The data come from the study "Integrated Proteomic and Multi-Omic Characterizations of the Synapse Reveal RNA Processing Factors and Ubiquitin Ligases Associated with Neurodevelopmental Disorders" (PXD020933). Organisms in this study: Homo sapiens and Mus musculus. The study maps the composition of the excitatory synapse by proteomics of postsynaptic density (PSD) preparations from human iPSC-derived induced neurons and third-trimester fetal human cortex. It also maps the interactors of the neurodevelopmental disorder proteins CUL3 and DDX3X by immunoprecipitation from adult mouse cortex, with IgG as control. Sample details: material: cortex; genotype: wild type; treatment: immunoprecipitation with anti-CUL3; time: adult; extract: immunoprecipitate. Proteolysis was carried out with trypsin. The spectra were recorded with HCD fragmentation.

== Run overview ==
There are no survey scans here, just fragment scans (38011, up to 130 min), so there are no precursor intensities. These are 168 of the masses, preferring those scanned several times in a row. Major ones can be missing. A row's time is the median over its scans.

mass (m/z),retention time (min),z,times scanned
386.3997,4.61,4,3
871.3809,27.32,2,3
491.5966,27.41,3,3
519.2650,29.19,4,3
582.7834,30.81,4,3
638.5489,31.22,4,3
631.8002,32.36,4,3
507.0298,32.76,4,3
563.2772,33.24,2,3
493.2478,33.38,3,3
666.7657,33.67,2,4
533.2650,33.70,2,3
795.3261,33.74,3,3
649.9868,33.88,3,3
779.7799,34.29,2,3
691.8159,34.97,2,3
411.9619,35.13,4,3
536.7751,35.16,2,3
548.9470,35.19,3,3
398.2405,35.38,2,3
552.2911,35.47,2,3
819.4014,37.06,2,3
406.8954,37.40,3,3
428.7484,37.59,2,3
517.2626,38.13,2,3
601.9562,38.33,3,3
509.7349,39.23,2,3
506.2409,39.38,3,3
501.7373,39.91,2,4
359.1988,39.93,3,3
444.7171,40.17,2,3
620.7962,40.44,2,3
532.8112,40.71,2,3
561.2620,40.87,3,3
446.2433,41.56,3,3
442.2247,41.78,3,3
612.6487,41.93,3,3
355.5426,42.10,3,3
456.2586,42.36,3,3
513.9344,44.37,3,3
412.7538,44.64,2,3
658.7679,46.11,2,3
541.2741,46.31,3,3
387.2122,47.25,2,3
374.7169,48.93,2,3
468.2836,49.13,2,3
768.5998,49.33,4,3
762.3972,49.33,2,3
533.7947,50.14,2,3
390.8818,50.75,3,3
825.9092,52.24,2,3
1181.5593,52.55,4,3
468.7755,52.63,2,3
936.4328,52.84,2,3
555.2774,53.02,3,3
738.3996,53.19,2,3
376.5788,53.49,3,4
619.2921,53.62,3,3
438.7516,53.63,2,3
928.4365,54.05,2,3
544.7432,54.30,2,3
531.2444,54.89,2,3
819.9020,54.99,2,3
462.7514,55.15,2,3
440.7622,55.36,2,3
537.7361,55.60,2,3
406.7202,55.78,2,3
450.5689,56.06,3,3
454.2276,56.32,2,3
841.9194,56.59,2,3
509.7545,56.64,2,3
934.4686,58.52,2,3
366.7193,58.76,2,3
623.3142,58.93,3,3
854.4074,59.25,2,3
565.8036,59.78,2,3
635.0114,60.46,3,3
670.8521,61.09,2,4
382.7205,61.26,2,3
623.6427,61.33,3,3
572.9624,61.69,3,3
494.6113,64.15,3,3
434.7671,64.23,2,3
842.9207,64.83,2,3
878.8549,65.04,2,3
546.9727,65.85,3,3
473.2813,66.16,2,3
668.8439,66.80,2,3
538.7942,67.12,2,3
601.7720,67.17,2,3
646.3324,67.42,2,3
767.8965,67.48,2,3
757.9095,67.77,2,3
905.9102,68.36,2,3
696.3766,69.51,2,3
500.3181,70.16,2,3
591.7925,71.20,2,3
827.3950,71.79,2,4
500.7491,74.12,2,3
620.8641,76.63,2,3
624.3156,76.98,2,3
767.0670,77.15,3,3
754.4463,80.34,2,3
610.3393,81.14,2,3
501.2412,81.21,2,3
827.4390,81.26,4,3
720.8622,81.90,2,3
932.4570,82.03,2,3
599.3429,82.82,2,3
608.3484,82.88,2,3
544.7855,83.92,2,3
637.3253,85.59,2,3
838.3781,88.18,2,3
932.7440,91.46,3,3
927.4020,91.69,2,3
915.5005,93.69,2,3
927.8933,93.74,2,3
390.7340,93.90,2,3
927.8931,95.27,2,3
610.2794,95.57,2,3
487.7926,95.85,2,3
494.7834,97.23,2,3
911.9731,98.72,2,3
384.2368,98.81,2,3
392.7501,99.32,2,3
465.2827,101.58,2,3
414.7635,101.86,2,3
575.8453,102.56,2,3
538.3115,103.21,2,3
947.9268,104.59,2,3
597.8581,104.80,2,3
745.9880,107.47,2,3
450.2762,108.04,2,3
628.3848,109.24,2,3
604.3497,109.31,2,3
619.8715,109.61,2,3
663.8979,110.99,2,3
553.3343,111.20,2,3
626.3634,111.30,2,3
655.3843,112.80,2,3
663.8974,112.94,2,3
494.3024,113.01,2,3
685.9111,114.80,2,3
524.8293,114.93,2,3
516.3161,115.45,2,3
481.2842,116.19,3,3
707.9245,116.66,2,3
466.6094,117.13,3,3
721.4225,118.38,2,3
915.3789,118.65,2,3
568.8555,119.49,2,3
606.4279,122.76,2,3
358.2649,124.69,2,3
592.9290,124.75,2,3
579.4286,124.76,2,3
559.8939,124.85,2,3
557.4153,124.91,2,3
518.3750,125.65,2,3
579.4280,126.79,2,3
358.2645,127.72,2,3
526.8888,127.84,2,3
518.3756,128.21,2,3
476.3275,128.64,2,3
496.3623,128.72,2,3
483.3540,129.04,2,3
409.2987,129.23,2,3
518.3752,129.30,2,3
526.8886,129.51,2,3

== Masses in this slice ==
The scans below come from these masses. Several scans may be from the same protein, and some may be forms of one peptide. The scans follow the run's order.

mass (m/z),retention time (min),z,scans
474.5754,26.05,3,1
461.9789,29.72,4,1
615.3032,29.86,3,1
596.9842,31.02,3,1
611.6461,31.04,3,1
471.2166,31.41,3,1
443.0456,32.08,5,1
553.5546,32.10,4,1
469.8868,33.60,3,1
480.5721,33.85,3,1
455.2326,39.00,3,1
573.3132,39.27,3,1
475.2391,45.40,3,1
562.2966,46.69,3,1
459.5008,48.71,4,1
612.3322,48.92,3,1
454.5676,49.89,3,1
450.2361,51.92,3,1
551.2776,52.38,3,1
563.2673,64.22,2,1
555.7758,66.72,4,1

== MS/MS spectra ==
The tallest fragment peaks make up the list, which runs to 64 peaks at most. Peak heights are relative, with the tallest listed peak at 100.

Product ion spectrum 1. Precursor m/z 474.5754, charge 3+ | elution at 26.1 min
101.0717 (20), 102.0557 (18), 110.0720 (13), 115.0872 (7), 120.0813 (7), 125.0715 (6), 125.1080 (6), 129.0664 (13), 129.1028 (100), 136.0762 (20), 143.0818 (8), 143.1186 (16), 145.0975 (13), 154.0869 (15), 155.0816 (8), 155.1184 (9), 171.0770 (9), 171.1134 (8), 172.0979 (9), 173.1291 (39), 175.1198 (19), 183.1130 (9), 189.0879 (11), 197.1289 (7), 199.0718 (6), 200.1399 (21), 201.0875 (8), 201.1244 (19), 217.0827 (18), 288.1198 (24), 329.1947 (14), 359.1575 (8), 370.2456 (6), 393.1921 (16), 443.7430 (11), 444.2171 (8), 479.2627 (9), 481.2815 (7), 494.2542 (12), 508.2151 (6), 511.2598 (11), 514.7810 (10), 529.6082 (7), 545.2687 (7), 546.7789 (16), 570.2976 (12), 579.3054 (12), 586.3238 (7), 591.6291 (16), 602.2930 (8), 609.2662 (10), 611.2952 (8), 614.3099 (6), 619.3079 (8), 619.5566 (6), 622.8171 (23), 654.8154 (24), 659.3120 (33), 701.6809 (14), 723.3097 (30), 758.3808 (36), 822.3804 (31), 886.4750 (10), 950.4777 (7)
Assignment: LSEAAKVNTDAM[+15.9949]R
Reliability: firm, 99%
Also possible: none found
Explained peaks:
175.1198: y(1) +R
393.1921: y(3) +AM[+15.9949]
508.2151: y(4) +D
609.2662: y(5) +T
723.3097: y(6) +N
822.3804: y(7) +V
950.4777: y(8) +K
511.2598: y(9)++ +A
546.7789: y(10)++ +A
611.2952: y(11)++ +E
654.8154: y(12)++ +S
201.1244: b(2) +LS
329.1947: y(3)-CH4SO
545.2687: y(5)-CH4SO
659.3120: y(6)-CH4SO
758.3808: y(7)-CH4SO
886.4750: y(8)-CH4SO
479.2627: y(9)-CH4SO++
514.7810: y(10)-CH4SO++
602.2930: y(11)-H2O++
622.8171: y(12)-CH4SO++
183.1130: b(2)-H2O
173.1291: a(2)
288.1198: internal SEA
359.1575: internal SEAA
370.2456: internal AAKV
102.0557: Imm-E

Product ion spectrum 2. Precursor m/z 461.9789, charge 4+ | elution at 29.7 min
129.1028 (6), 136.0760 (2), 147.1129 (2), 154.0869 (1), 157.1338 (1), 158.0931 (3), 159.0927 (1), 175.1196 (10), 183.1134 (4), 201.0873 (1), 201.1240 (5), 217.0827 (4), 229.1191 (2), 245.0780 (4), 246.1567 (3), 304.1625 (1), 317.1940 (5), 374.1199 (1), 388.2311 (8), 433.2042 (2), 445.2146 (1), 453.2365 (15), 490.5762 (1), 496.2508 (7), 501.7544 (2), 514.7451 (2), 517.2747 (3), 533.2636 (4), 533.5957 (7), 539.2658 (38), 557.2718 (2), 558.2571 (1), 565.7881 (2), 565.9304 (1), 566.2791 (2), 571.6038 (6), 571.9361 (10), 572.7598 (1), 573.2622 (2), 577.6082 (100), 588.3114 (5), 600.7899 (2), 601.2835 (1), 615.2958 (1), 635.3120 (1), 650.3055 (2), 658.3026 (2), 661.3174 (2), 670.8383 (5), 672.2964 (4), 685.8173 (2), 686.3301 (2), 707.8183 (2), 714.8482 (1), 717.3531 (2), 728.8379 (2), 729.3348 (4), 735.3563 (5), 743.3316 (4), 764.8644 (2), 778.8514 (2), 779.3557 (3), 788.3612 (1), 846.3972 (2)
Assignment: LDEEARQREEAEAAAR at M+1
Reliability: firm, 98%
Also possible: none found
Explained peaks:
175.1196: y(1) +R
246.1567: y(2) +A
317.1940: y(3) +A
388.2311: y(4) +A
517.2747: y(5) +E
588.3114: y(6) +A
717.3531: y(7) +E
846.3972: y(8) +E
501.7544: y(9)++ +R
565.7881: y(10)++ +Q
453.2365: y(12)+++ +AR
496.2508: y(13)+++ +E
539.2658: y(14)+++ +E
577.6082: y(15)+++ +D
229.1191: b(2) +LD
728.8379: b(12)++
158.0931: y(1)-NH3
670.8383: y(12)-NH3++
735.3563: y(13)-NH3++
201.1240: a(2)
201.0873: internal EA
217.0827: internal DE-CO
245.0780: internal DE
374.1199: internal DEE
729.3348: b(12)++ isotope

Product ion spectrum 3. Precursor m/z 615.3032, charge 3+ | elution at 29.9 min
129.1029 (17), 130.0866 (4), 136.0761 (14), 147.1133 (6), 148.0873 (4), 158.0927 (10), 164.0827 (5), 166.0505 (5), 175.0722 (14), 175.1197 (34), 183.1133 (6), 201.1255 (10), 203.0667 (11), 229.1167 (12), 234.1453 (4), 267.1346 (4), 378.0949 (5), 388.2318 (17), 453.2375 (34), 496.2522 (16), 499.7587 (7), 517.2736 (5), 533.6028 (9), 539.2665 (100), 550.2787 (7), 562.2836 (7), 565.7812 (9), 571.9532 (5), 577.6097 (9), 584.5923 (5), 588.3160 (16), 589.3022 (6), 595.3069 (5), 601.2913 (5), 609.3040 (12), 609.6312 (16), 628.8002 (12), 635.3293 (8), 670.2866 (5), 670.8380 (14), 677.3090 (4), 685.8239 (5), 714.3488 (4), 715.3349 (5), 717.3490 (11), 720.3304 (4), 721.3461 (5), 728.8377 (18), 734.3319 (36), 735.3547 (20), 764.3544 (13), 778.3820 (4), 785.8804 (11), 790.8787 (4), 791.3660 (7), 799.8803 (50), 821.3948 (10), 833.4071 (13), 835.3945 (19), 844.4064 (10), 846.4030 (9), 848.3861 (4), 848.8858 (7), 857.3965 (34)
Assignment: LDEEARQREEAEAAAR
Reliability: firm, 99%
Also possible: none found
Explained peaks:
175.1197: y(1) +R
388.2318: y(4) +AAA
517.2736: y(5) +E
588.3160: y(6) +A
717.3490: y(7) +E
846.4030: y(8) +E
565.7812: y(10)++ +QR
496.2522: y(13)+++ +EAR
539.2665: y(14)+++ +E
577.6097: y(15)+++ +D
229.1167: b(2) +LD
714.3488: b(6)
499.7587: b(8)++ +QR
628.8002: b(10)++ +EE
728.8377: b(12)++ +AE
764.3544: b(13)++ +A
799.8803: b(14)++ +A
835.3945: b(15)++ +A
158.0927: y(1)-NH3
635.3293: y(11)-NH3++
670.8380: y(12)-NH3++
735.3547: y(13)-NH3++
857.3965: y(15)-NH3++
720.3304: b(12)-NH3++
790.8787: b(14)-H2O++
791.3660: b(14)-NH3++
201.1255: a(2)
609.3040: prec-H2O+++
609.6312: prec-NH3+++

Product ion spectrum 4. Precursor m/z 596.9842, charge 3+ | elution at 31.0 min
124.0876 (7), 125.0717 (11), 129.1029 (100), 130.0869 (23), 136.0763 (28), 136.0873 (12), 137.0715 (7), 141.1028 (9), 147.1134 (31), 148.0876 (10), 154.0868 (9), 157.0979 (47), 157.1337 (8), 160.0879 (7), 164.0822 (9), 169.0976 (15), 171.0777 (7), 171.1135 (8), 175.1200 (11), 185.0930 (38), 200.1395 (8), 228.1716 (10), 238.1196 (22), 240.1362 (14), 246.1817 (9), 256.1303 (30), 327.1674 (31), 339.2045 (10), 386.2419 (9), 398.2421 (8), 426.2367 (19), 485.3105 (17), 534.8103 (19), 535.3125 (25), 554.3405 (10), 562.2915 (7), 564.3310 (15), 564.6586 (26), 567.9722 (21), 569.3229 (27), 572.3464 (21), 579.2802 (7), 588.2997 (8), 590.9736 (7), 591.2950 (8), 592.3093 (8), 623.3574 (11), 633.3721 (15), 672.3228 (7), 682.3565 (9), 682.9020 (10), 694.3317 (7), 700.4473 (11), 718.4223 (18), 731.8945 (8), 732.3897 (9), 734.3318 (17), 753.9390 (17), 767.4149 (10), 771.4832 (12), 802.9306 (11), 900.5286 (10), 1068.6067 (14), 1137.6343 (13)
Assignment: SPAAVKS[+79.9663]PAEAKSPAAVK
Reliability: firm, 99%
Also possible: none found
Explained peaks:
147.1134: y(1) +K
246.1817: y(2) +V
485.3105: y(5) +PAA
572.3464: y(6) +S
700.4473: y(7) +K
771.4832: y(8) +A
386.2419: y(8)++
900.5286: y(9) +E
1068.6067: y(11) +PA
534.8103: y(11)++
682.3565: y(13)++ +KS[+79.9663]
731.8945: y(14)++ +V
767.4149: y(15)++ +A
802.9306: y(16)++ +A
567.9722: y(17)+++ +P
185.0930: b(2) +SP
256.1303: b(3) +A
327.1674: b(4) +A
426.2367: b(5) +V
554.3405: b(6) +K
129.1029: y(1)-H2O
130.0869: y(1)-NH3
228.1716: y(2)-H2O
1137.6343: y(12)-H3PO4
569.3229: y(12)-H3PO4++
633.3721: y(13)-H3PO4++
682.9020: y(14)-H3PO4++
718.4223: y(15)-H3PO4++
753.9390: y(16)-H3PO4++
238.1196: b(3)-H2O
623.3574: b(7)-H3PO4
157.0979: a(2)
398.2421: a(5)
564.3310: prec-H3PO4+++
590.9736: prec-H2O+++
141.1028: internal PA-CO
169.0976: internal PA
171.1135: internal AV
200.1395: internal AK
240.1362: internal PAA
339.2045: internal PAAV
535.3125: y(11)++ isotope
732.3897: y(14)++ isotope

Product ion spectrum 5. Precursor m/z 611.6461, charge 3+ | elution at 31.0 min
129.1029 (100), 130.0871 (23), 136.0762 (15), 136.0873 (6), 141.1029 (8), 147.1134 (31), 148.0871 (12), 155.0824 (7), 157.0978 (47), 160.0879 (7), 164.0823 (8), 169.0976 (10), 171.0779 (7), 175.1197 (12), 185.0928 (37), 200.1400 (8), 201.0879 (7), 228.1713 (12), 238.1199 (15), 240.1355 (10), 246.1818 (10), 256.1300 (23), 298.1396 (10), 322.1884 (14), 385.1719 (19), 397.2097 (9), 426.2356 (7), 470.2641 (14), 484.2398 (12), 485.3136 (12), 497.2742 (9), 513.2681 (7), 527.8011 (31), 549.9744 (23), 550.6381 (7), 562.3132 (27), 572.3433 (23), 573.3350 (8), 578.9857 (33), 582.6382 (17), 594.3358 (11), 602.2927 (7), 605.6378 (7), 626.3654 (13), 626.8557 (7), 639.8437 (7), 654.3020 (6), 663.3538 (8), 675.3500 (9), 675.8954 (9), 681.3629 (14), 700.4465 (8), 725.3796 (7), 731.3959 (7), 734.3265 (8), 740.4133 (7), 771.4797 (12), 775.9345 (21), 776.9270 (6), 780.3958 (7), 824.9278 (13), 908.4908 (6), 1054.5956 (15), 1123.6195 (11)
Assignment: SPAEVKS[+79.9663]PGEAKSPAAVK
Reliability: firm, 99%
Also possible: none found
Explained peaks:
147.1134: y(1) +K
246.1818: y(2) +V
485.3136: y(5) +PAA
572.3433: y(6) +S
700.4465: y(7) +K
771.4797: y(8) +A
1054.5956: y(11) +PGE
527.8011: y(11)++
675.3500: y(13)++ +KS[+79.9663]
824.9278: y(16)++ +AEV
582.6382: y(17)+++ +P
185.0928: b(2) +SP
256.1300: b(3) +A
385.1719: b(4) +E
484.2398: b(5) +V
129.1029: y(1)-H2O
130.0871: y(1)-NH3
228.1713: y(2)-H2O
470.2641: y(10)-H2O++
1123.6195: y(12)-H3PO4
562.3132: y(12)-H3PO4++
602.2927: y(12)-H2O++
626.3654: y(13)-H3PO4++
675.8954: y(14)-H3PO4++
740.4133: y(15)-H3PO4++
780.3958: y(15)-H2O++
775.9345: y(16)-H3PO4++
238.1199: b(3)-H2O
594.3358: b(6)-H2O
681.3629: b(7)-H3PO4
157.0978: a(2)
578.9857: prec-H3PO4+++
605.6378: prec-H2O+++
141.1029: internal PA-CO
155.0824: internal PG
169.0976: internal PA
200.1400: internal AK
201.0879: internal AE
240.1355: internal PAA
298.1396: internal PAE
397.2097: internal PAEV

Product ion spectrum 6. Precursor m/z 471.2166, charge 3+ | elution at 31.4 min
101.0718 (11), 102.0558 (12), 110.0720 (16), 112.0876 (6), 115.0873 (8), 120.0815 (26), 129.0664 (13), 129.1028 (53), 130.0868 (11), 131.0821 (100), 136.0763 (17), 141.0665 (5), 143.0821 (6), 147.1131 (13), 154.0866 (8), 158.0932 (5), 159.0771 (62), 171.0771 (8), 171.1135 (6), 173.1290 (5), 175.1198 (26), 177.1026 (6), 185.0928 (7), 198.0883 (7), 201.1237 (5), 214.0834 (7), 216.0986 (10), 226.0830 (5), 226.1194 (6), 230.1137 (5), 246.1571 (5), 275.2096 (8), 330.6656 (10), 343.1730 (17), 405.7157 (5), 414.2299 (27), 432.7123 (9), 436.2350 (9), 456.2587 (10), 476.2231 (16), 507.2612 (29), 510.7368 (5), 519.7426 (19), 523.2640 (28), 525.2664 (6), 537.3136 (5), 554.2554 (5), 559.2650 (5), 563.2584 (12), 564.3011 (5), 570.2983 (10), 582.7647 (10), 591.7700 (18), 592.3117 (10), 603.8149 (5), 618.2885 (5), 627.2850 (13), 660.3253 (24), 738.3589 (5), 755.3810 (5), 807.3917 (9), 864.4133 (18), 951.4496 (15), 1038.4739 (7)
Assignment: SAAGSSSGFHSW[+3.9949]AR
Reliability: good, 90%
Also possible: none found
Explained peaks:
175.1198: y(1) +R
246.1571: y(2) +A
436.2350: y(3) +W[+3.9949]
523.2640: y(4) +S
660.3253: y(5) +H
330.6656: y(5)++
807.3917: y(6) +F
864.4133: y(7) +G
432.7123: y(7)++
951.4496: y(8) +S
476.2231: y(8)++
1038.4739: y(9) +S
519.7426: y(9)++
563.2584: y(10)++ +S
591.7700: y(11)++ +G
627.2850: y(12)++ +A
159.0771: b(2) +SA
230.1137: b(3) +A
158.0932: y(1)-NH3
510.7368: y(9)-H2O++
554.2554: y(10)-H2O++
582.7647: y(11)-H2O++
618.2885: y(12)-H2O++
141.0665: b(2)-H2O
131.0821: a(2)
101.0718: internal AG-CO
115.0873: internal AA-CO
129.0664: internal AG
143.0821: internal AA
198.0883: internal AGS-H2O
216.0986: internal AGS
110.0720: Imm-H
112.0876: Imm-R-NH3
120.0815: Imm-F

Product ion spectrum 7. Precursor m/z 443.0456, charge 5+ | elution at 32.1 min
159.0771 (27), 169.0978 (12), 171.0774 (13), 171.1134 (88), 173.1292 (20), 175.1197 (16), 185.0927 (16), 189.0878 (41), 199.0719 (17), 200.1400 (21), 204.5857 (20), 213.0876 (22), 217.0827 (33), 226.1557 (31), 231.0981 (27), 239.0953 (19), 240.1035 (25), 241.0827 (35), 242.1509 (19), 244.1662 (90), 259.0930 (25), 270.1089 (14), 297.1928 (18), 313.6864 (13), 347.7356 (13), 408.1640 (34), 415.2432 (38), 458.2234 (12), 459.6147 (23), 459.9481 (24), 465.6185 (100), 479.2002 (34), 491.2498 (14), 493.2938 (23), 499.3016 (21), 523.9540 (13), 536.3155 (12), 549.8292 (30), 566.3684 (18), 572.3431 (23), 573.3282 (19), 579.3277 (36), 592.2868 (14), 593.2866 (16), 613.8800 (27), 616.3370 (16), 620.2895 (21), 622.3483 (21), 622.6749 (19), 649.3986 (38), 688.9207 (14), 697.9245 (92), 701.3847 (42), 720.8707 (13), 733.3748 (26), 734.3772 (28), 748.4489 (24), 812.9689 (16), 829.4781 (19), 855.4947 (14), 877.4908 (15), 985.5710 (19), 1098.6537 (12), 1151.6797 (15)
Assignment: AVASEEETPAKLGVKEEAKPK
Reliability: firm, 99%
Also possible: none found
Explained peaks:
244.1662: y(2) +PK
572.3431: y(5) +EAK
701.3847: y(6) +E
829.4781: y(7) +K
415.2432: y(7)++
985.5710: y(9) +GV
493.2938: y(9)++
1098.6537: y(10) +L
549.8292: y(10)++
613.8800: y(11)++ +K
649.3986: y(12)++ +A
697.9245: y(13)++ +P
465.6185: y(13)+++
748.4489: y(14)++ +T
499.3016: y(14)+++
812.9689: y(15)++ +E
877.4908: y(16)++ +E
171.1134: b(2) +AV
242.1509: b(3) +A
458.2234: b(5) +SE
226.1557: y(2)-H2O
688.9207: y(13)-H2O++
159.0771: internal AS
169.0978: internal PA
189.0878: internal SE-CO
199.0719: internal SE-H2O
200.1400: internal AK
213.0876: internal ET-H2O
217.0827: internal SE
231.0981: internal ET
241.0827: internal EE-H2O
259.0930: internal EE
297.1928: internal PAK
566.3684: internal PAKLGV

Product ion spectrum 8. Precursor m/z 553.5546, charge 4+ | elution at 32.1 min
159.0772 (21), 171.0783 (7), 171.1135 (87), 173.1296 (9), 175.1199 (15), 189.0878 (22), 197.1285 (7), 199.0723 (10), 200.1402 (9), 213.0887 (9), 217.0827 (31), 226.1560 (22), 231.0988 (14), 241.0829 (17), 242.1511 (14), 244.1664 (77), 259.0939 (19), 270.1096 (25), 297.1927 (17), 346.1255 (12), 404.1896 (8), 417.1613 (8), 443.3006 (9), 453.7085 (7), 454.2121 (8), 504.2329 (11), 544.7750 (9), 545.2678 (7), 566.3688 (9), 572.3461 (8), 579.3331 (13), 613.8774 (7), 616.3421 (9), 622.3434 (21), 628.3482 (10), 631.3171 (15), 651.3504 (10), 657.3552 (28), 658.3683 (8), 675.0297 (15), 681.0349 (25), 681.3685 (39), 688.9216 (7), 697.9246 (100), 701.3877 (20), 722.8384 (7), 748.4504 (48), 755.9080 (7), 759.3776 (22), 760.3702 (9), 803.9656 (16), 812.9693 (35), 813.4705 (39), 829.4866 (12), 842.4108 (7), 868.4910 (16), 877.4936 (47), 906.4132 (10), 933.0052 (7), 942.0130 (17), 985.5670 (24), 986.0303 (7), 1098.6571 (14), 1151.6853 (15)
Same neutral mass as scan 7, at another charge and at about the same time. Shared peaks include that scan's y(7), y(9), y(10), y(11)++, y(13)++, y(14)++, y(15)++ and y(16)++.
Assignment: AVASEEETPAKLGVKEEAKPK
Reliability: firm, 99%
Also possible: none found
Explained peaks:
244.1664: y(2) +PK
443.3006: y(4) +AK
572.3461: y(5) +E
701.3877: y(6) +E
829.4866: y(7) +K
985.5670: y(9) +GV
1098.6571: y(10) +L
613.8774: y(11)++ +K
697.9246: y(13)++ +PA
748.4504: y(14)++ +T
812.9693: y(15)++ +E
877.4936: y(16)++ +E
942.0130: y(17)++ +E
628.3482: y(17)+++
657.3552: y(18)+++ +S
681.0349: y(19)+++ +A
171.1135: b(2) +AV
242.1511: b(3) +A
755.9080: b(15)++
226.1560: y(2)-H2O
688.9216: y(13)-H2O++
803.9656: y(15)-H2O++
868.4910: y(16)-H2O++
933.0052: y(17)-H2O++
159.0772: internal AS
189.0878: internal SE-CO
199.0723: internal SE-H2O
200.1402: internal AK
213.0887: internal ET-H2O
217.0827: internal SE
231.0988: internal ET
241.0829: internal EE-H2O
259.0939: internal EE
297.1927: internal PAK
346.1255: internal SEE
417.1613: internal ASEE
566.3688: internal PAKLGV
681.3685: y(19)+++ isotope
813.4705: y(15)++ isotope

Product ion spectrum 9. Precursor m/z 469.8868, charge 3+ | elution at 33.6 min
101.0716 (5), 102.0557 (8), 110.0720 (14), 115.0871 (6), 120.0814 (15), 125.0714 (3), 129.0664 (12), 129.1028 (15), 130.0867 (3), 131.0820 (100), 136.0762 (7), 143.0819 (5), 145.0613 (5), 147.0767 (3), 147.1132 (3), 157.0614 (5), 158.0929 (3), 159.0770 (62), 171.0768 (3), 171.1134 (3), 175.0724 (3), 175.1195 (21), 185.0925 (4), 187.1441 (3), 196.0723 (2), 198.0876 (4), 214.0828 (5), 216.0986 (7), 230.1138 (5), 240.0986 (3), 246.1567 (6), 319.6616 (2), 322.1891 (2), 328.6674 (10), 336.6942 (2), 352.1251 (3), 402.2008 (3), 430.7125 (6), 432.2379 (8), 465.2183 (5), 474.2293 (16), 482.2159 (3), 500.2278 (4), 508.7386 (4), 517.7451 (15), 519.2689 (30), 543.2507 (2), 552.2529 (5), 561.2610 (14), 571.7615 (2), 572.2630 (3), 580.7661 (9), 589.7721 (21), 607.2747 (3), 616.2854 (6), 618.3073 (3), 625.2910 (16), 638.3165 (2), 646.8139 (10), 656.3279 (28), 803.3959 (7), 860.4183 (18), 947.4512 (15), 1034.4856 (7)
Against scan 6, the neutral mass is about 3.99 Da lighter. The peaks in common include that scan's b(2), b(3), y(1) and y(2). Shifted by that mass, divided by the ion's charge: that scan's y(3) to 432.2379, y(4) to 519.2689, y(5) to 656.3279, y(5)++ to 328.6674, y(6) to 803.3959.
Assignment: SAAGSSSGFHSWAR
Reliability: firm, 99%
Also possible: none found
Explained peaks:
175.1195: y(1) +R
246.1567: y(2) +A
432.2379: y(3) +W
519.2689: y(4) +S
656.3279: y(5) +H
328.6674: y(5)++
803.3959: y(6) +F
402.2008: y(6)++
860.4183: y(7) +G
430.7125: y(7)++
947.4512: y(8) +S
474.2293: y(8)++
1034.4856: y(9) +S
517.7451: y(9)++
561.2610: y(10)++ +S
589.7721: y(11)++ +G
625.2910: y(12)++ +A
159.0770: b(2) +SA
230.1138: b(3) +A
158.0929: y(1)-NH3
638.3165: y(5)-H2O
319.6616: y(5)-H2O++
508.7386: y(9)-H2O++
552.2529: y(10)-H2O++
580.7661: y(11)-H2O++
616.2854: y(12)-H2O++
131.0820: a(2)
101.0716: internal AG-CO
115.0871: internal AA-CO
129.0664: internal AG
143.0819: internal AA
145.0613: internal GS
147.0767: internal SS-CO
157.0614: internal SS-H2O
175.0724: internal SS
198.0876: internal AGS-H2O
216.0986: internal AGS
482.2159: internal HSWA
110.0720: Imm-H
120.0814: Imm-F

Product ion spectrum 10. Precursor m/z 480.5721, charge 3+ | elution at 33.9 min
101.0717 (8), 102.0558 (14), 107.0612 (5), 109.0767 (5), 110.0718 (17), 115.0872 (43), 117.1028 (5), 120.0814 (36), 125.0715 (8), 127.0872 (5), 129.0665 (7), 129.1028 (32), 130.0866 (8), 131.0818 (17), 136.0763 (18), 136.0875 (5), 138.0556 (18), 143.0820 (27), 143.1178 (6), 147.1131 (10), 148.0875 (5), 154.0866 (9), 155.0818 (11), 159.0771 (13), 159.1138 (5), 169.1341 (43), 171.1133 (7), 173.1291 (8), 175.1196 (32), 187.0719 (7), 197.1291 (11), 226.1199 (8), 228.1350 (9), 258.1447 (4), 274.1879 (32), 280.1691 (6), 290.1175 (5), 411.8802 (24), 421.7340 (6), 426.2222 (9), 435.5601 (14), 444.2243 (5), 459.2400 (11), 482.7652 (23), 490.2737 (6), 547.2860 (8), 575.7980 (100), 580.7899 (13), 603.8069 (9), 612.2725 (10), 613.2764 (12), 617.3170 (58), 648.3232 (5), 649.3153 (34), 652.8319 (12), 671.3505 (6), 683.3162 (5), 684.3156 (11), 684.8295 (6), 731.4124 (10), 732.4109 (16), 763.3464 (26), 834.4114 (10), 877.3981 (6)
Assignment: AAM[+15.9949]GELYEREVR
Reliability: firm, 98%
Also possible: none found
Explained peaks:
175.1196: y(1) +R
274.1879: y(2) +V
280.1691: y(4)++ +RE
426.2222: y(6)++ +YE
482.7652: y(7)++ +L
547.2860: y(8)++ +E
575.7980: y(9)++ +G
649.3153: y(10)++ +M[+15.9949]
684.8295: y(11)++ +A
143.0820: b(2) +AA
290.1175: b(3) +M[+15.9949]
671.3505: y(5)-NH3
834.4114: y(6)-NH3
617.3170: y(10)-CH4SO++
652.8319: y(11)-CH4SO++
125.0715: b(2)-H2O
226.1199: b(3)-CH4SO
115.0872: a(2)
459.2400: prec-CH4SO+++
102.0558: Imm-E
136.0763: Imm-Y

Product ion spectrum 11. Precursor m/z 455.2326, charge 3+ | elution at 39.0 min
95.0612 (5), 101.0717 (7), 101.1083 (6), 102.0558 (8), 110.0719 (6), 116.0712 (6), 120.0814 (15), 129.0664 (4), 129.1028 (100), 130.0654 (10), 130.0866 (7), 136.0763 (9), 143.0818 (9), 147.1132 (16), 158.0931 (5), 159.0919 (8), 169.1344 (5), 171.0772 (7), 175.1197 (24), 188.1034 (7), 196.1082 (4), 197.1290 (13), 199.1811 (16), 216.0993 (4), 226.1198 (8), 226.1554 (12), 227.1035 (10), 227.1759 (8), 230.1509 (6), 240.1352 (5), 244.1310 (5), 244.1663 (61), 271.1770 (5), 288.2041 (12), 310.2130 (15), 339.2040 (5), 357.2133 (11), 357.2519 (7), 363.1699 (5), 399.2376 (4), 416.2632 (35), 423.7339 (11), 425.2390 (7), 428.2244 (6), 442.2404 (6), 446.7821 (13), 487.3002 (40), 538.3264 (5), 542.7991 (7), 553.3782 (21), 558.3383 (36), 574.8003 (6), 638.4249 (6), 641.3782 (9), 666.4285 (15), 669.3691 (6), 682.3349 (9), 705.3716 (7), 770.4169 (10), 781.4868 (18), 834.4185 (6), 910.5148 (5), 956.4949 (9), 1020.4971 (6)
Assignment: NTKWEM[+15.9949]AAQLR
Reliability: firm, 99%
Also possible: none found
Explained peaks:
175.1197: y(1) +R
288.2041: y(2) +L
416.2632: y(3) +Q
487.3002: y(4) +A
558.3383: y(5) +A
705.3716: y(6) +M[+15.9949]
834.4185: y(7) +E
1020.4971: y(8) +W
574.8003: y(9)++ +K
216.0993: b(2) +NT
158.0931: y(1)-NH3
271.1770: y(2)-NH3
399.2376: y(3)-NH3
641.3782: y(6)-CH4SO
770.4169: y(7)-CH4SO
956.4949: y(8)-CH4SO
542.7991: y(9)-CH4SO++
188.1034: a(2)
101.0717: Imm-Q
101.1083: Imm-K
102.0558: Imm-E
159.0919: Imm-W

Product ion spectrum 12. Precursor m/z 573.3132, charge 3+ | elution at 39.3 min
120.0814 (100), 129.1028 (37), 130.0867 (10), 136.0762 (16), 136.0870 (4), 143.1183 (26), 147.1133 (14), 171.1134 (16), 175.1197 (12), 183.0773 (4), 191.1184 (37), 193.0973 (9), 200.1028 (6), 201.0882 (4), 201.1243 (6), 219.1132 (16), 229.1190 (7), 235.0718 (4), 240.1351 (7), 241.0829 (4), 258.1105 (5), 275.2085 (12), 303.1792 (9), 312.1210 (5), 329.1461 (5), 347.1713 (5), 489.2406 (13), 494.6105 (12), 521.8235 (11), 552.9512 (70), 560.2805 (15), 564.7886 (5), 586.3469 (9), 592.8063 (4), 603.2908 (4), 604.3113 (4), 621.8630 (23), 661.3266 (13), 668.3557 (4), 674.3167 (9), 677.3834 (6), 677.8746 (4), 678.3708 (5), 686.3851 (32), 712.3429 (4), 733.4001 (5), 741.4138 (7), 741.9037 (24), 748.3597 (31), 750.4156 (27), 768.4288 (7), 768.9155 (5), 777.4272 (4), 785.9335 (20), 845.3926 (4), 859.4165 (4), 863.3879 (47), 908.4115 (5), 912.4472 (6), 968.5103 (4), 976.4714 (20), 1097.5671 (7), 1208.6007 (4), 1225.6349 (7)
Assignment: FAQEAEAARVELQKK
Reliability: firm, 99%
Also possible: none found
Explained peaks:
147.1133: y(1) +K
275.2085: y(2) +K
521.8235: y(9)++
586.3469: y(10)++ +E
621.8630: y(11)++ +A
686.3851: y(12)++ +E
750.4156: y(13)++ +Q
785.9335: y(14)++ +A
219.1132: b(2) +FA
347.1713: b(3) +Q
129.1028: y(1)-H2O
130.0867: y(1)-NH3
677.3834: y(12)-H2O++
677.8746: y(12)-NH3++
741.4138: y(13)-H2O++
741.9037: y(13)-NH3++
777.4272: y(14)-NH3++
191.1184: a(2)
183.0773: internal EA-H2O
200.1028: internal AQ
201.0882: internal EA
201.1243: internal VE-CO
229.1190: internal VE
258.1105: internal QE
329.1461: internal AQE
120.0814: Imm-F
678.3708: y(12)-NH3++ isotope

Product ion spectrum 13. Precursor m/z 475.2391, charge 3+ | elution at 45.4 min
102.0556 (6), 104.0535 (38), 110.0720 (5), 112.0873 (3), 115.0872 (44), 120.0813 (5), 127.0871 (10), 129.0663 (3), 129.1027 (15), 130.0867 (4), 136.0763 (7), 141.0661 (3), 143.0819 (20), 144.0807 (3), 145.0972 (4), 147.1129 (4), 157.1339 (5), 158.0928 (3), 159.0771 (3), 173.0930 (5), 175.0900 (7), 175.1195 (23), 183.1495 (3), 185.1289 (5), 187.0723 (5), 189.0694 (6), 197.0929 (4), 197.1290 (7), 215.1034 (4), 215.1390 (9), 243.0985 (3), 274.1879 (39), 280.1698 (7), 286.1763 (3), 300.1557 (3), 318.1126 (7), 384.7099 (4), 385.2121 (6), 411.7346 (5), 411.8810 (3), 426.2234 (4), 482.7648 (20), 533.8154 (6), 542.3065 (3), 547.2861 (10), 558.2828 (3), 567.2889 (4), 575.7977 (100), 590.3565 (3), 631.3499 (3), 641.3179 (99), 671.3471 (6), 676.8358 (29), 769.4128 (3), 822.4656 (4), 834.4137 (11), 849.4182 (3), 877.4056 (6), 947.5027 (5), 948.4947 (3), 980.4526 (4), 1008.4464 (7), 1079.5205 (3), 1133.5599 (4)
Against scan 10, the neutral mass is about 16.00 Da lighter. The peaks in common include scan 10's b(2), y(1), y(2), y(4)++, y(6)++, y(7)++, y(8)++ and y(9)++. Shifted by that mass, divided by the ion's charge: scan 10's y(10)++ to 641.3179, y(11)++ to 676.8358.
Assignment: AAMGELYEREVR
Reliability: firm, 99%
Also possible: none found
Explained peaks:
175.1195: y(1) +R
274.1879: y(2) +V
280.1698: y(4)++ +RE
426.2234: y(6)++ +YE
482.7648: y(7)++ +L
547.2861: y(8)++ +E
575.7977: y(9)++ +G
641.3179: y(10)++ +M
676.8358: y(11)++ +A
143.0819: b(2) +AA
158.0928: y(1)-NH3
542.3065: y(4)-NH3
671.3471: y(5)-NH3
834.4137: y(6)-NH3
947.5027: y(7)-NH3
1133.5599: y(9)-NH3
567.2889: y(9)-NH3++
115.0872: a(2)
159.0771: internal GE-CO
187.0723: internal GE
189.0694: internal MG
300.1557: internal GEL
318.1126: internal MGE
102.0556: Imm-E
104.0535: Imm-M
112.0873: Imm-R-NH3
136.0763: Imm-Y

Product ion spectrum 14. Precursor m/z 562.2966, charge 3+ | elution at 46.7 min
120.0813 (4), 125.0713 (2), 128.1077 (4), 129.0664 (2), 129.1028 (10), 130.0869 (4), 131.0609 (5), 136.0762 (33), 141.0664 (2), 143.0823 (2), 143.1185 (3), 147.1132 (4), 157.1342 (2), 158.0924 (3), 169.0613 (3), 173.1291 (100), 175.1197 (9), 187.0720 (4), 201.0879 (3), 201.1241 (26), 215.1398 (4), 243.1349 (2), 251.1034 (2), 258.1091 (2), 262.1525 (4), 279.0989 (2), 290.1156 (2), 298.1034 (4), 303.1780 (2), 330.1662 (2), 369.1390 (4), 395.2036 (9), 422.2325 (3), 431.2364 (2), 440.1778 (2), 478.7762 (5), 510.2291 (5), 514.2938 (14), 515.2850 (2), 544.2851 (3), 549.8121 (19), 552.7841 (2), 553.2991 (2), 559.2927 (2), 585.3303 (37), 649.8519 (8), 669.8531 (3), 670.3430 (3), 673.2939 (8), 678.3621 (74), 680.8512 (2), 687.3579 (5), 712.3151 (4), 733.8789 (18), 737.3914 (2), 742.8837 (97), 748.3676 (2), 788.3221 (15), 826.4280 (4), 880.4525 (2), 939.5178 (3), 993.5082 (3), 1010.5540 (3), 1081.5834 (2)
Assignment: SLEGEAAALRQQQAGR
Reliability: firm, 99%
Also possible: none found
Explained peaks:
175.1197: y(1) +R
303.1780: y(3) +AG
431.2364: y(4) +Q
559.2927: y(5) +Q
687.3579: y(6) +Q
422.2325: y(7)++ +R
478.7762: y(8)++ +L
514.2938: y(9)++ +A
549.8121: y(10)++ +A
585.3303: y(11)++ +A
649.8519: y(12)++ +E
678.3621: y(13)++ +G
742.8837: y(14)++ +E
201.1241: b(2) +SL
330.1662: b(3) +E
158.0924: y(1)-NH3
826.4280: y(7)-NH3
939.5178: y(8)-NH3
1010.5540: y(9)-NH3
1081.5834: y(10)-NH3
669.8531: y(13)-NH3++
733.8789: y(14)-H2O++
173.1291: a(2)
129.0664: internal AG
143.0823: internal AA
169.0613: internal EG-H2O
187.0720: internal EG
201.0879: internal EA
215.1398: internal LE-CO
243.1349: internal LE
258.1091: internal GEA

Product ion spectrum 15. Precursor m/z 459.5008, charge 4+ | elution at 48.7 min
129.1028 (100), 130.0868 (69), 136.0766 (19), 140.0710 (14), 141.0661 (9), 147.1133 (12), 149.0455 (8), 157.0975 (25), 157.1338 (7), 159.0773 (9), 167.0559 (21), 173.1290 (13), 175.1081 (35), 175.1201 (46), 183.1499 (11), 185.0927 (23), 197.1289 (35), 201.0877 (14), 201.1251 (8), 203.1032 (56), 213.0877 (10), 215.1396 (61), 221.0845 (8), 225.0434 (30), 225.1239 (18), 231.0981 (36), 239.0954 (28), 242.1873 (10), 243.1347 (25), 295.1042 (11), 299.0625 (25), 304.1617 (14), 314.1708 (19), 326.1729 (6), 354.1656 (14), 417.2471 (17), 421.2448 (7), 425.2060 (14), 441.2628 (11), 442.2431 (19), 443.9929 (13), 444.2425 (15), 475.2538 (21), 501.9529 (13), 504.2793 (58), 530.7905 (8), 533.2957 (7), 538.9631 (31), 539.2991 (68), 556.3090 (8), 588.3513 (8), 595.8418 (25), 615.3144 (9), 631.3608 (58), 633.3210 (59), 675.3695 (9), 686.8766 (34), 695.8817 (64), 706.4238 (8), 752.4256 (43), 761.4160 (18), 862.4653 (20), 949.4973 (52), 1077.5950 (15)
Assignment: TTELEALKSTKESLER
Reliability: firm, 99%
Also possible: none found
Explained peaks:
175.1201: y(1) +R
304.1617: y(2) +E
417.2471: y(3) +L
504.2793: y(4) +S
633.3210: y(5) +E
761.4160: y(6) +K
862.4653: y(7) +T
949.4973: y(8) +S
475.2538: y(8)++
1077.5950: y(9) +K
539.2991: y(9)++
595.8418: y(10)++ +L
631.3608: y(11)++ +A
421.2448: y(11)+++
695.8817: y(12)++ +E
752.4256: y(13)++ +L
501.9529: y(13)+++
203.1032: b(2) +TT
615.3144: y(5)-H2O
530.7905: y(9)-NH3++
686.8766: y(12)-H2O++
185.0927: b(2)-H2O
175.1081: a(2)
173.1290: internal SL-CO
201.0877: internal EA
201.1251: internal SL
213.0877: internal TE-H2O
215.1396: internal EL-CO
225.1239: internal EL-H2O
231.0981: internal TE
242.1873: internal LK
243.1347: internal EL
314.1708: internal LEA

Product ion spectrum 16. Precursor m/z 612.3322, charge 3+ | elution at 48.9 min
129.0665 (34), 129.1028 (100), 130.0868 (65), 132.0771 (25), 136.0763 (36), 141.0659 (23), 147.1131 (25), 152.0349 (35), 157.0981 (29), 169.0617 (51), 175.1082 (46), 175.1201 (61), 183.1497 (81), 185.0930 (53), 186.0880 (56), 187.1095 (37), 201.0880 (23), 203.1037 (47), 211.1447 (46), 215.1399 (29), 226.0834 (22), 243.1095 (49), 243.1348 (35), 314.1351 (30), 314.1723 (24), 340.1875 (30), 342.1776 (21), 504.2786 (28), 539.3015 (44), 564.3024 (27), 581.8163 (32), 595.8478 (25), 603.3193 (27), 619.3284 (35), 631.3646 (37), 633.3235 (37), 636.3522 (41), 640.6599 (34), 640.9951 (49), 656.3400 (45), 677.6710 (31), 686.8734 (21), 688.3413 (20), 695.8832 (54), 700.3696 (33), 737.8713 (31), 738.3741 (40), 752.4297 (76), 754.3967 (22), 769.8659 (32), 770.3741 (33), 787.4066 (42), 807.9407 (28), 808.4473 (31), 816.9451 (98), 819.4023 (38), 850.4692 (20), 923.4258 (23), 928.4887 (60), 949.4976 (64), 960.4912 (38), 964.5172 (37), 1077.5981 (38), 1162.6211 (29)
The same neutral mass as scan 15, at another charge and at about the same time. The peaks in common include scan 15's y(5), y(8), y(9), y(9)++, y(10)++, y(11)++, y(12)++ and y(13)++.
Assignment: TTELEALKSTKESLER
Reliability: firm, 99%
Also possible: none found
Explained peaks:
175.1201: y(1) +R
504.2786: y(4) +SLE
633.3235: y(5) +E
949.4976: y(8) +STK
1077.5981: y(9) +K
539.3015: y(9)++
595.8478: y(10)++ +L
631.3646: y(11)++ +A
695.8832: y(12)++ +E
752.4297: y(13)++ +L
816.9451: y(14)++ +E
203.1037: b(2) +TT
686.8734: y(12)-H2O++
807.9407: y(14)-H2O++
808.4473: y(14)-NH3++
185.0930: b(2)-H2O
314.1351: b(3)-H2O
175.1082: a(2)
314.1723: internal LEA

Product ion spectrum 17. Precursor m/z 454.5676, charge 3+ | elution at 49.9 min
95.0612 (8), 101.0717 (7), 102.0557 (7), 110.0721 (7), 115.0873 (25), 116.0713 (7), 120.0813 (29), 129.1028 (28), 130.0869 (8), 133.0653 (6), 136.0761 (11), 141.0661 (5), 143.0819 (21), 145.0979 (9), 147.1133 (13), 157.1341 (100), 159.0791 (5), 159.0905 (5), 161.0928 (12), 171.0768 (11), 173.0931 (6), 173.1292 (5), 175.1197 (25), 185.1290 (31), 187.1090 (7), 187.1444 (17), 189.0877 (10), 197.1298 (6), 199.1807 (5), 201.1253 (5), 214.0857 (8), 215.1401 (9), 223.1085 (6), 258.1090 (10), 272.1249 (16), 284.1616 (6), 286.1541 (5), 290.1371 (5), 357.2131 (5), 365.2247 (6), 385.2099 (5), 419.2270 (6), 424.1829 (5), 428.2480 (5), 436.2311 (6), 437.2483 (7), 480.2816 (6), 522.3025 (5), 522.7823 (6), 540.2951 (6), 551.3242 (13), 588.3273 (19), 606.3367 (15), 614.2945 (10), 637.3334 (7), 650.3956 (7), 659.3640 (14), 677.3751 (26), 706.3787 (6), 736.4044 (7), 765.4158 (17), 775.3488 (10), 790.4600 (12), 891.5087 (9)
Assignment: AITSTLASS[+79.9663]FKR
Reliability: tentative, 55%
Also possible: AITSTLAS[+79.9663]SFKR - tentative, 40%
These differ only in where the modification sits.
Explained peaks, taking the likeliest candidate:
175.1197: y(1) +R
775.3488: y(6)
185.1290: b(2) +AI
606.3367: y(5)-H3PO4
677.3751: y(6)-H3PO4
790.4600: y(7)-H3PO4
891.5087: y(8)-H3PO4
540.2951: y(10)-H3PO4++
157.1341: a(2)
272.1249: internal TST-H2O
290.1371: internal TST
120.0813: Imm-F

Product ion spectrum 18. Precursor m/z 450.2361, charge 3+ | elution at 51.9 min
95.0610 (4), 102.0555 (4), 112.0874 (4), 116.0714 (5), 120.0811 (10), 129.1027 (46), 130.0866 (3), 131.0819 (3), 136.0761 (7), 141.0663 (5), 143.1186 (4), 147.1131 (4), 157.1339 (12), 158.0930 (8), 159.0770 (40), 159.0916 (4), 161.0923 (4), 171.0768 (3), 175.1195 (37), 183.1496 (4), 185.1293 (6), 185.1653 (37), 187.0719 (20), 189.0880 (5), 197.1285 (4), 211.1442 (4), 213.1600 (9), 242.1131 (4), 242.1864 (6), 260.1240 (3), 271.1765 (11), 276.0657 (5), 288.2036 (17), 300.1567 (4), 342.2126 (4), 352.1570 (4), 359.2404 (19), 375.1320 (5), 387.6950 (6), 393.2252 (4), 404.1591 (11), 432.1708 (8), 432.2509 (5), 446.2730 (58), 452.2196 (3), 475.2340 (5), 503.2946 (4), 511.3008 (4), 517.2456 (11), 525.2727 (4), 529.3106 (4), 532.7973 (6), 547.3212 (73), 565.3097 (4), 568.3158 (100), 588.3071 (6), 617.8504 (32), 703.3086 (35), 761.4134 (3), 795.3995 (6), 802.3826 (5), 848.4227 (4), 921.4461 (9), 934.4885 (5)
Assignment: DALKC[+57.0215]DVTSALR
Reliability: firm, 99%
Also possible: none found
Explained peaks:
175.1195: y(1) +R
288.2036: y(2) +L
359.2404: y(3) +A
446.2730: y(4) +S
547.3212: y(5) +T
761.4134: y(7) +DV
921.4461: y(8) +C[+57.0215]
525.2727: y(9)++ +K
187.0719: b(2) +DA
300.1567: b(3) +L
703.3086: b(6) +KC[+57.0215]D
352.1570: b(6)++
802.3826: b(7) +V
452.2196: b(8)++ +T
158.0930: y(1)-NH3
271.1765: y(2)-NH3
342.2126: y(3)-NH3
529.3106: y(5)-H2O
159.0770: a(2)
157.1339: internal AL-CO
161.0923: internal TS-CO
171.0768: internal TS-H2O
185.1293: internal AL
189.0880: internal TS
242.1131: internal TSA-H2O
242.1864: internal LK
260.1240: internal TSA
276.0657: internal C[+57.0215]D
375.1320: internal C[+57.0215]DV
404.1591: internal KC[+57.0215]D
517.2456: internal LKC[+57.0215]D
112.0874: Imm-R-NH3

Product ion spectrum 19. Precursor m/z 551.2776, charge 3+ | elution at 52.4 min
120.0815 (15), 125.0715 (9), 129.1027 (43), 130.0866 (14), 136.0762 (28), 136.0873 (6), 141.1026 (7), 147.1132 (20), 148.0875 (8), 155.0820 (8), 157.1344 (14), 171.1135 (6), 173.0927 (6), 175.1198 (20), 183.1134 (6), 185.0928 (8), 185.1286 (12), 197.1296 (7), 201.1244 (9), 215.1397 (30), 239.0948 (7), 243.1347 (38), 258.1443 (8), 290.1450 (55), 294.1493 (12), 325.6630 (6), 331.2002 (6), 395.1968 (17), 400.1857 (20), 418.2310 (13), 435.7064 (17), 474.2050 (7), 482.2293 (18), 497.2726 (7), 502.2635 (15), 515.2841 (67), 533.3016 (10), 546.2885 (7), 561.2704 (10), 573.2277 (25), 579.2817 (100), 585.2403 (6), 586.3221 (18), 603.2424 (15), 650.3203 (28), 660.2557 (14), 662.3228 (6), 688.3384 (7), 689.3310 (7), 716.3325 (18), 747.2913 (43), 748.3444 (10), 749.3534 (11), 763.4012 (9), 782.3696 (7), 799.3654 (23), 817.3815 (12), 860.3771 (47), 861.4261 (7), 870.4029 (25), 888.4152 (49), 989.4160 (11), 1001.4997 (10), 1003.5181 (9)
Assignment: unassigned

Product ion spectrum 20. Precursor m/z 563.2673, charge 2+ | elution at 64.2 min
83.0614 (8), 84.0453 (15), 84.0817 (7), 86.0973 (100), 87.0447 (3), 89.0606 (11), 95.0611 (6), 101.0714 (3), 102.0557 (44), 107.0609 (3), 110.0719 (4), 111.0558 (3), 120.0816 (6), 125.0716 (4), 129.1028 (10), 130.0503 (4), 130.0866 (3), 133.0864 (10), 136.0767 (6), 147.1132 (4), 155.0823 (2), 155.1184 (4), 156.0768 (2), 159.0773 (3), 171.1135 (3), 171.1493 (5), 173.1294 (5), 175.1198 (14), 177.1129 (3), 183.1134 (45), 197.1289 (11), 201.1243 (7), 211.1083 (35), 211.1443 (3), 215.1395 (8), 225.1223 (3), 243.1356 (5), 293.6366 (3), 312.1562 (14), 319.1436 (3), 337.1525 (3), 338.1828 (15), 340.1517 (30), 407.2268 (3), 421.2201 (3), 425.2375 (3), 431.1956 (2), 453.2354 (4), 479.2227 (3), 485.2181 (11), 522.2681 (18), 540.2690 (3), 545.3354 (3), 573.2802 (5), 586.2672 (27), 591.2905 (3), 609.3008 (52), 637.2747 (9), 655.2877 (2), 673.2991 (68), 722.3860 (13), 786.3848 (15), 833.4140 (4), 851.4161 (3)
Assignment: [-17.0265]-QVELSTM[+15.9949]YR
Reliability: firm, 99%
Also possible: none found
Explained peaks:
175.1198: y(1) +R
338.1828: y(2) +Y
485.2181: y(3) +M[+15.9949]
586.2672: y(4) +T
293.6366: y(4)++
673.2991: y(5) +S
337.1525: y(5)++
786.3848: y(6) +L
211.1083: b(2) +[-17.0265]-QV
340.1517: b(3) +E
453.2354: b(4) +L
540.2690: b(5) +S
421.2201: y(3)-CH4SO
522.2681: y(4)-CH4SO
609.3008: y(5)-CH4SO
655.2877: y(5)-H2O
722.3860: y(6)-CH4SO
84.0453: a(1)
183.1134: a(2)
312.1562: a(3)
425.2375: a(4)
173.1294: internal LS-CO
201.1243: internal LS
215.1395: internal EL-CO
225.1223: internal EL-H2O
243.1356: internal EL
86.0973: Imm-L/I
101.0714: Imm-Q
102.0557: Imm-E
136.0767: Imm-Y

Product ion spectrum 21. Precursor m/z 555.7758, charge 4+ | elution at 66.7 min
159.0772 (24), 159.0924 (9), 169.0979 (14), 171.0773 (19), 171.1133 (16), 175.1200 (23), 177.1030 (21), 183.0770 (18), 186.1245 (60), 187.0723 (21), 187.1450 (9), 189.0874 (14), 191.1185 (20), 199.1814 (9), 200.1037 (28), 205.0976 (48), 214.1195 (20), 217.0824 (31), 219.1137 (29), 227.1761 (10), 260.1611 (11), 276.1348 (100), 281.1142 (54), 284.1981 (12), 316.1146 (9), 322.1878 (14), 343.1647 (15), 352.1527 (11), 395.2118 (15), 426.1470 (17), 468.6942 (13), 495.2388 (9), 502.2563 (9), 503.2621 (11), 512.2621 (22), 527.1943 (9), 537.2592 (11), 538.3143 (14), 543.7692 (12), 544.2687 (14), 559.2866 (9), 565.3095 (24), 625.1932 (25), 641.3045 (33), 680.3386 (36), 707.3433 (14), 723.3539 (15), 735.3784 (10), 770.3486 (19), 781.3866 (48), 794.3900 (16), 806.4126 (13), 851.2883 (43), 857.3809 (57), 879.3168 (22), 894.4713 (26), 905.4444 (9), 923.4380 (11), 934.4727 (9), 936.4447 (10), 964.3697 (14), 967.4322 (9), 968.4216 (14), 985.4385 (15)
Assignment: AQLEGHAVQSTLQSEEW[+3.9949]FR
Reliability: good, 90%
Also possible: none found
Explained peaks:
175.1200: y(1) +R
322.1878: y(2) +F
512.2621: y(3) +W[+3.9949]
641.3045: y(4) +E
770.3486: y(5) +E
857.3809: y(6) +S
985.4385: y(7) +Q
200.1037: b(2) +AQ
707.3433: b(7)
806.4126: b(8) +V
934.4727: b(9) +Q
495.2388: y(3)-NH3
967.4322: y(7)-H2O
183.0770: b(2)-NH3
502.2563: b(10)-H2O++
781.3866: b(15)-H2O++
159.0924: Imm-W

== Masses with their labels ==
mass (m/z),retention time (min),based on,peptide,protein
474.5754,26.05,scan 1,LSEAAKVNTDAM[+15.9949]R,Nefh
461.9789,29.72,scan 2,LDEEARQREEAEAAAR at M+1,Nefh
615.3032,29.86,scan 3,LDEEARQREEAEAAAR,Nefh
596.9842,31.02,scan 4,SPAAVKS[+79.9663]PAEAKSPAAVK,Nefh
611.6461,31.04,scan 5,SPAEVKS[+79.9663]PGEAKSPAAVK,Nefh
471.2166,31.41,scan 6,SAAGSSSGFHSW[+3.9949]AR,Nefh
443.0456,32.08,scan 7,AVASEEETPAKLGVKEEAKPK,Nefh
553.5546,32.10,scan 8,AVASEEETPAKLGVKEEAKPK,Nefh
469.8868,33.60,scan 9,SAAGSSSGFHSWAR,Nefh
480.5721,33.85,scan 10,AAM[+15.9949]GELYEREVR,Nefh
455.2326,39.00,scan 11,NTKWEM[+15.9949]AAQLR,Nefh
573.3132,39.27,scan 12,FAQEAEAARVELQKK,Nefh
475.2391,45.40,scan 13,AAMGELYEREVR,Nefh
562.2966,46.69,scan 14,SLEGEAAALRQQQAGR,Nefh
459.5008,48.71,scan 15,TTELEALKSTKESLER,Nefh
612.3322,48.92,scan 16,TTELEALKSTKESLER,Nefh
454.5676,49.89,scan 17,AITSTLASS[+79.9663]FKR (site uncertain),Grin1
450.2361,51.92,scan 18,DALKC[+57.0215]DVTSALR,Nefh
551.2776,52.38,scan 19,no label,-
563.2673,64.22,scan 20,[-17.0265]-QVELSTM[+15.9949]YR,Grin1
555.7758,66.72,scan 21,AQLEGHAVQSTLQSEEW[+3.9949]FR,Nefh

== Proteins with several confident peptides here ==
- Scans 1, 2, 3, 4, 5, 6, 7, 8, 9, 10, 11, 12, 13, 14, 15, 16, 18 and 21: 13 peptides of Neurofilament heavy polypeptide (Nefh, P19246). These scans cover residues 39-52, 122-149, 183-198, 203-217, 259-270, 274-292, 298-310, 327-342, 371-381, 709-738 and 962-982 of its 1090 residues.
- Scans 17 and 20: 2 peptides of Glutamate receptor ionotropic, NMDA 1 (Grin1, P35438). These scans cover residues 696-704 and 882-893 of its 938 residues.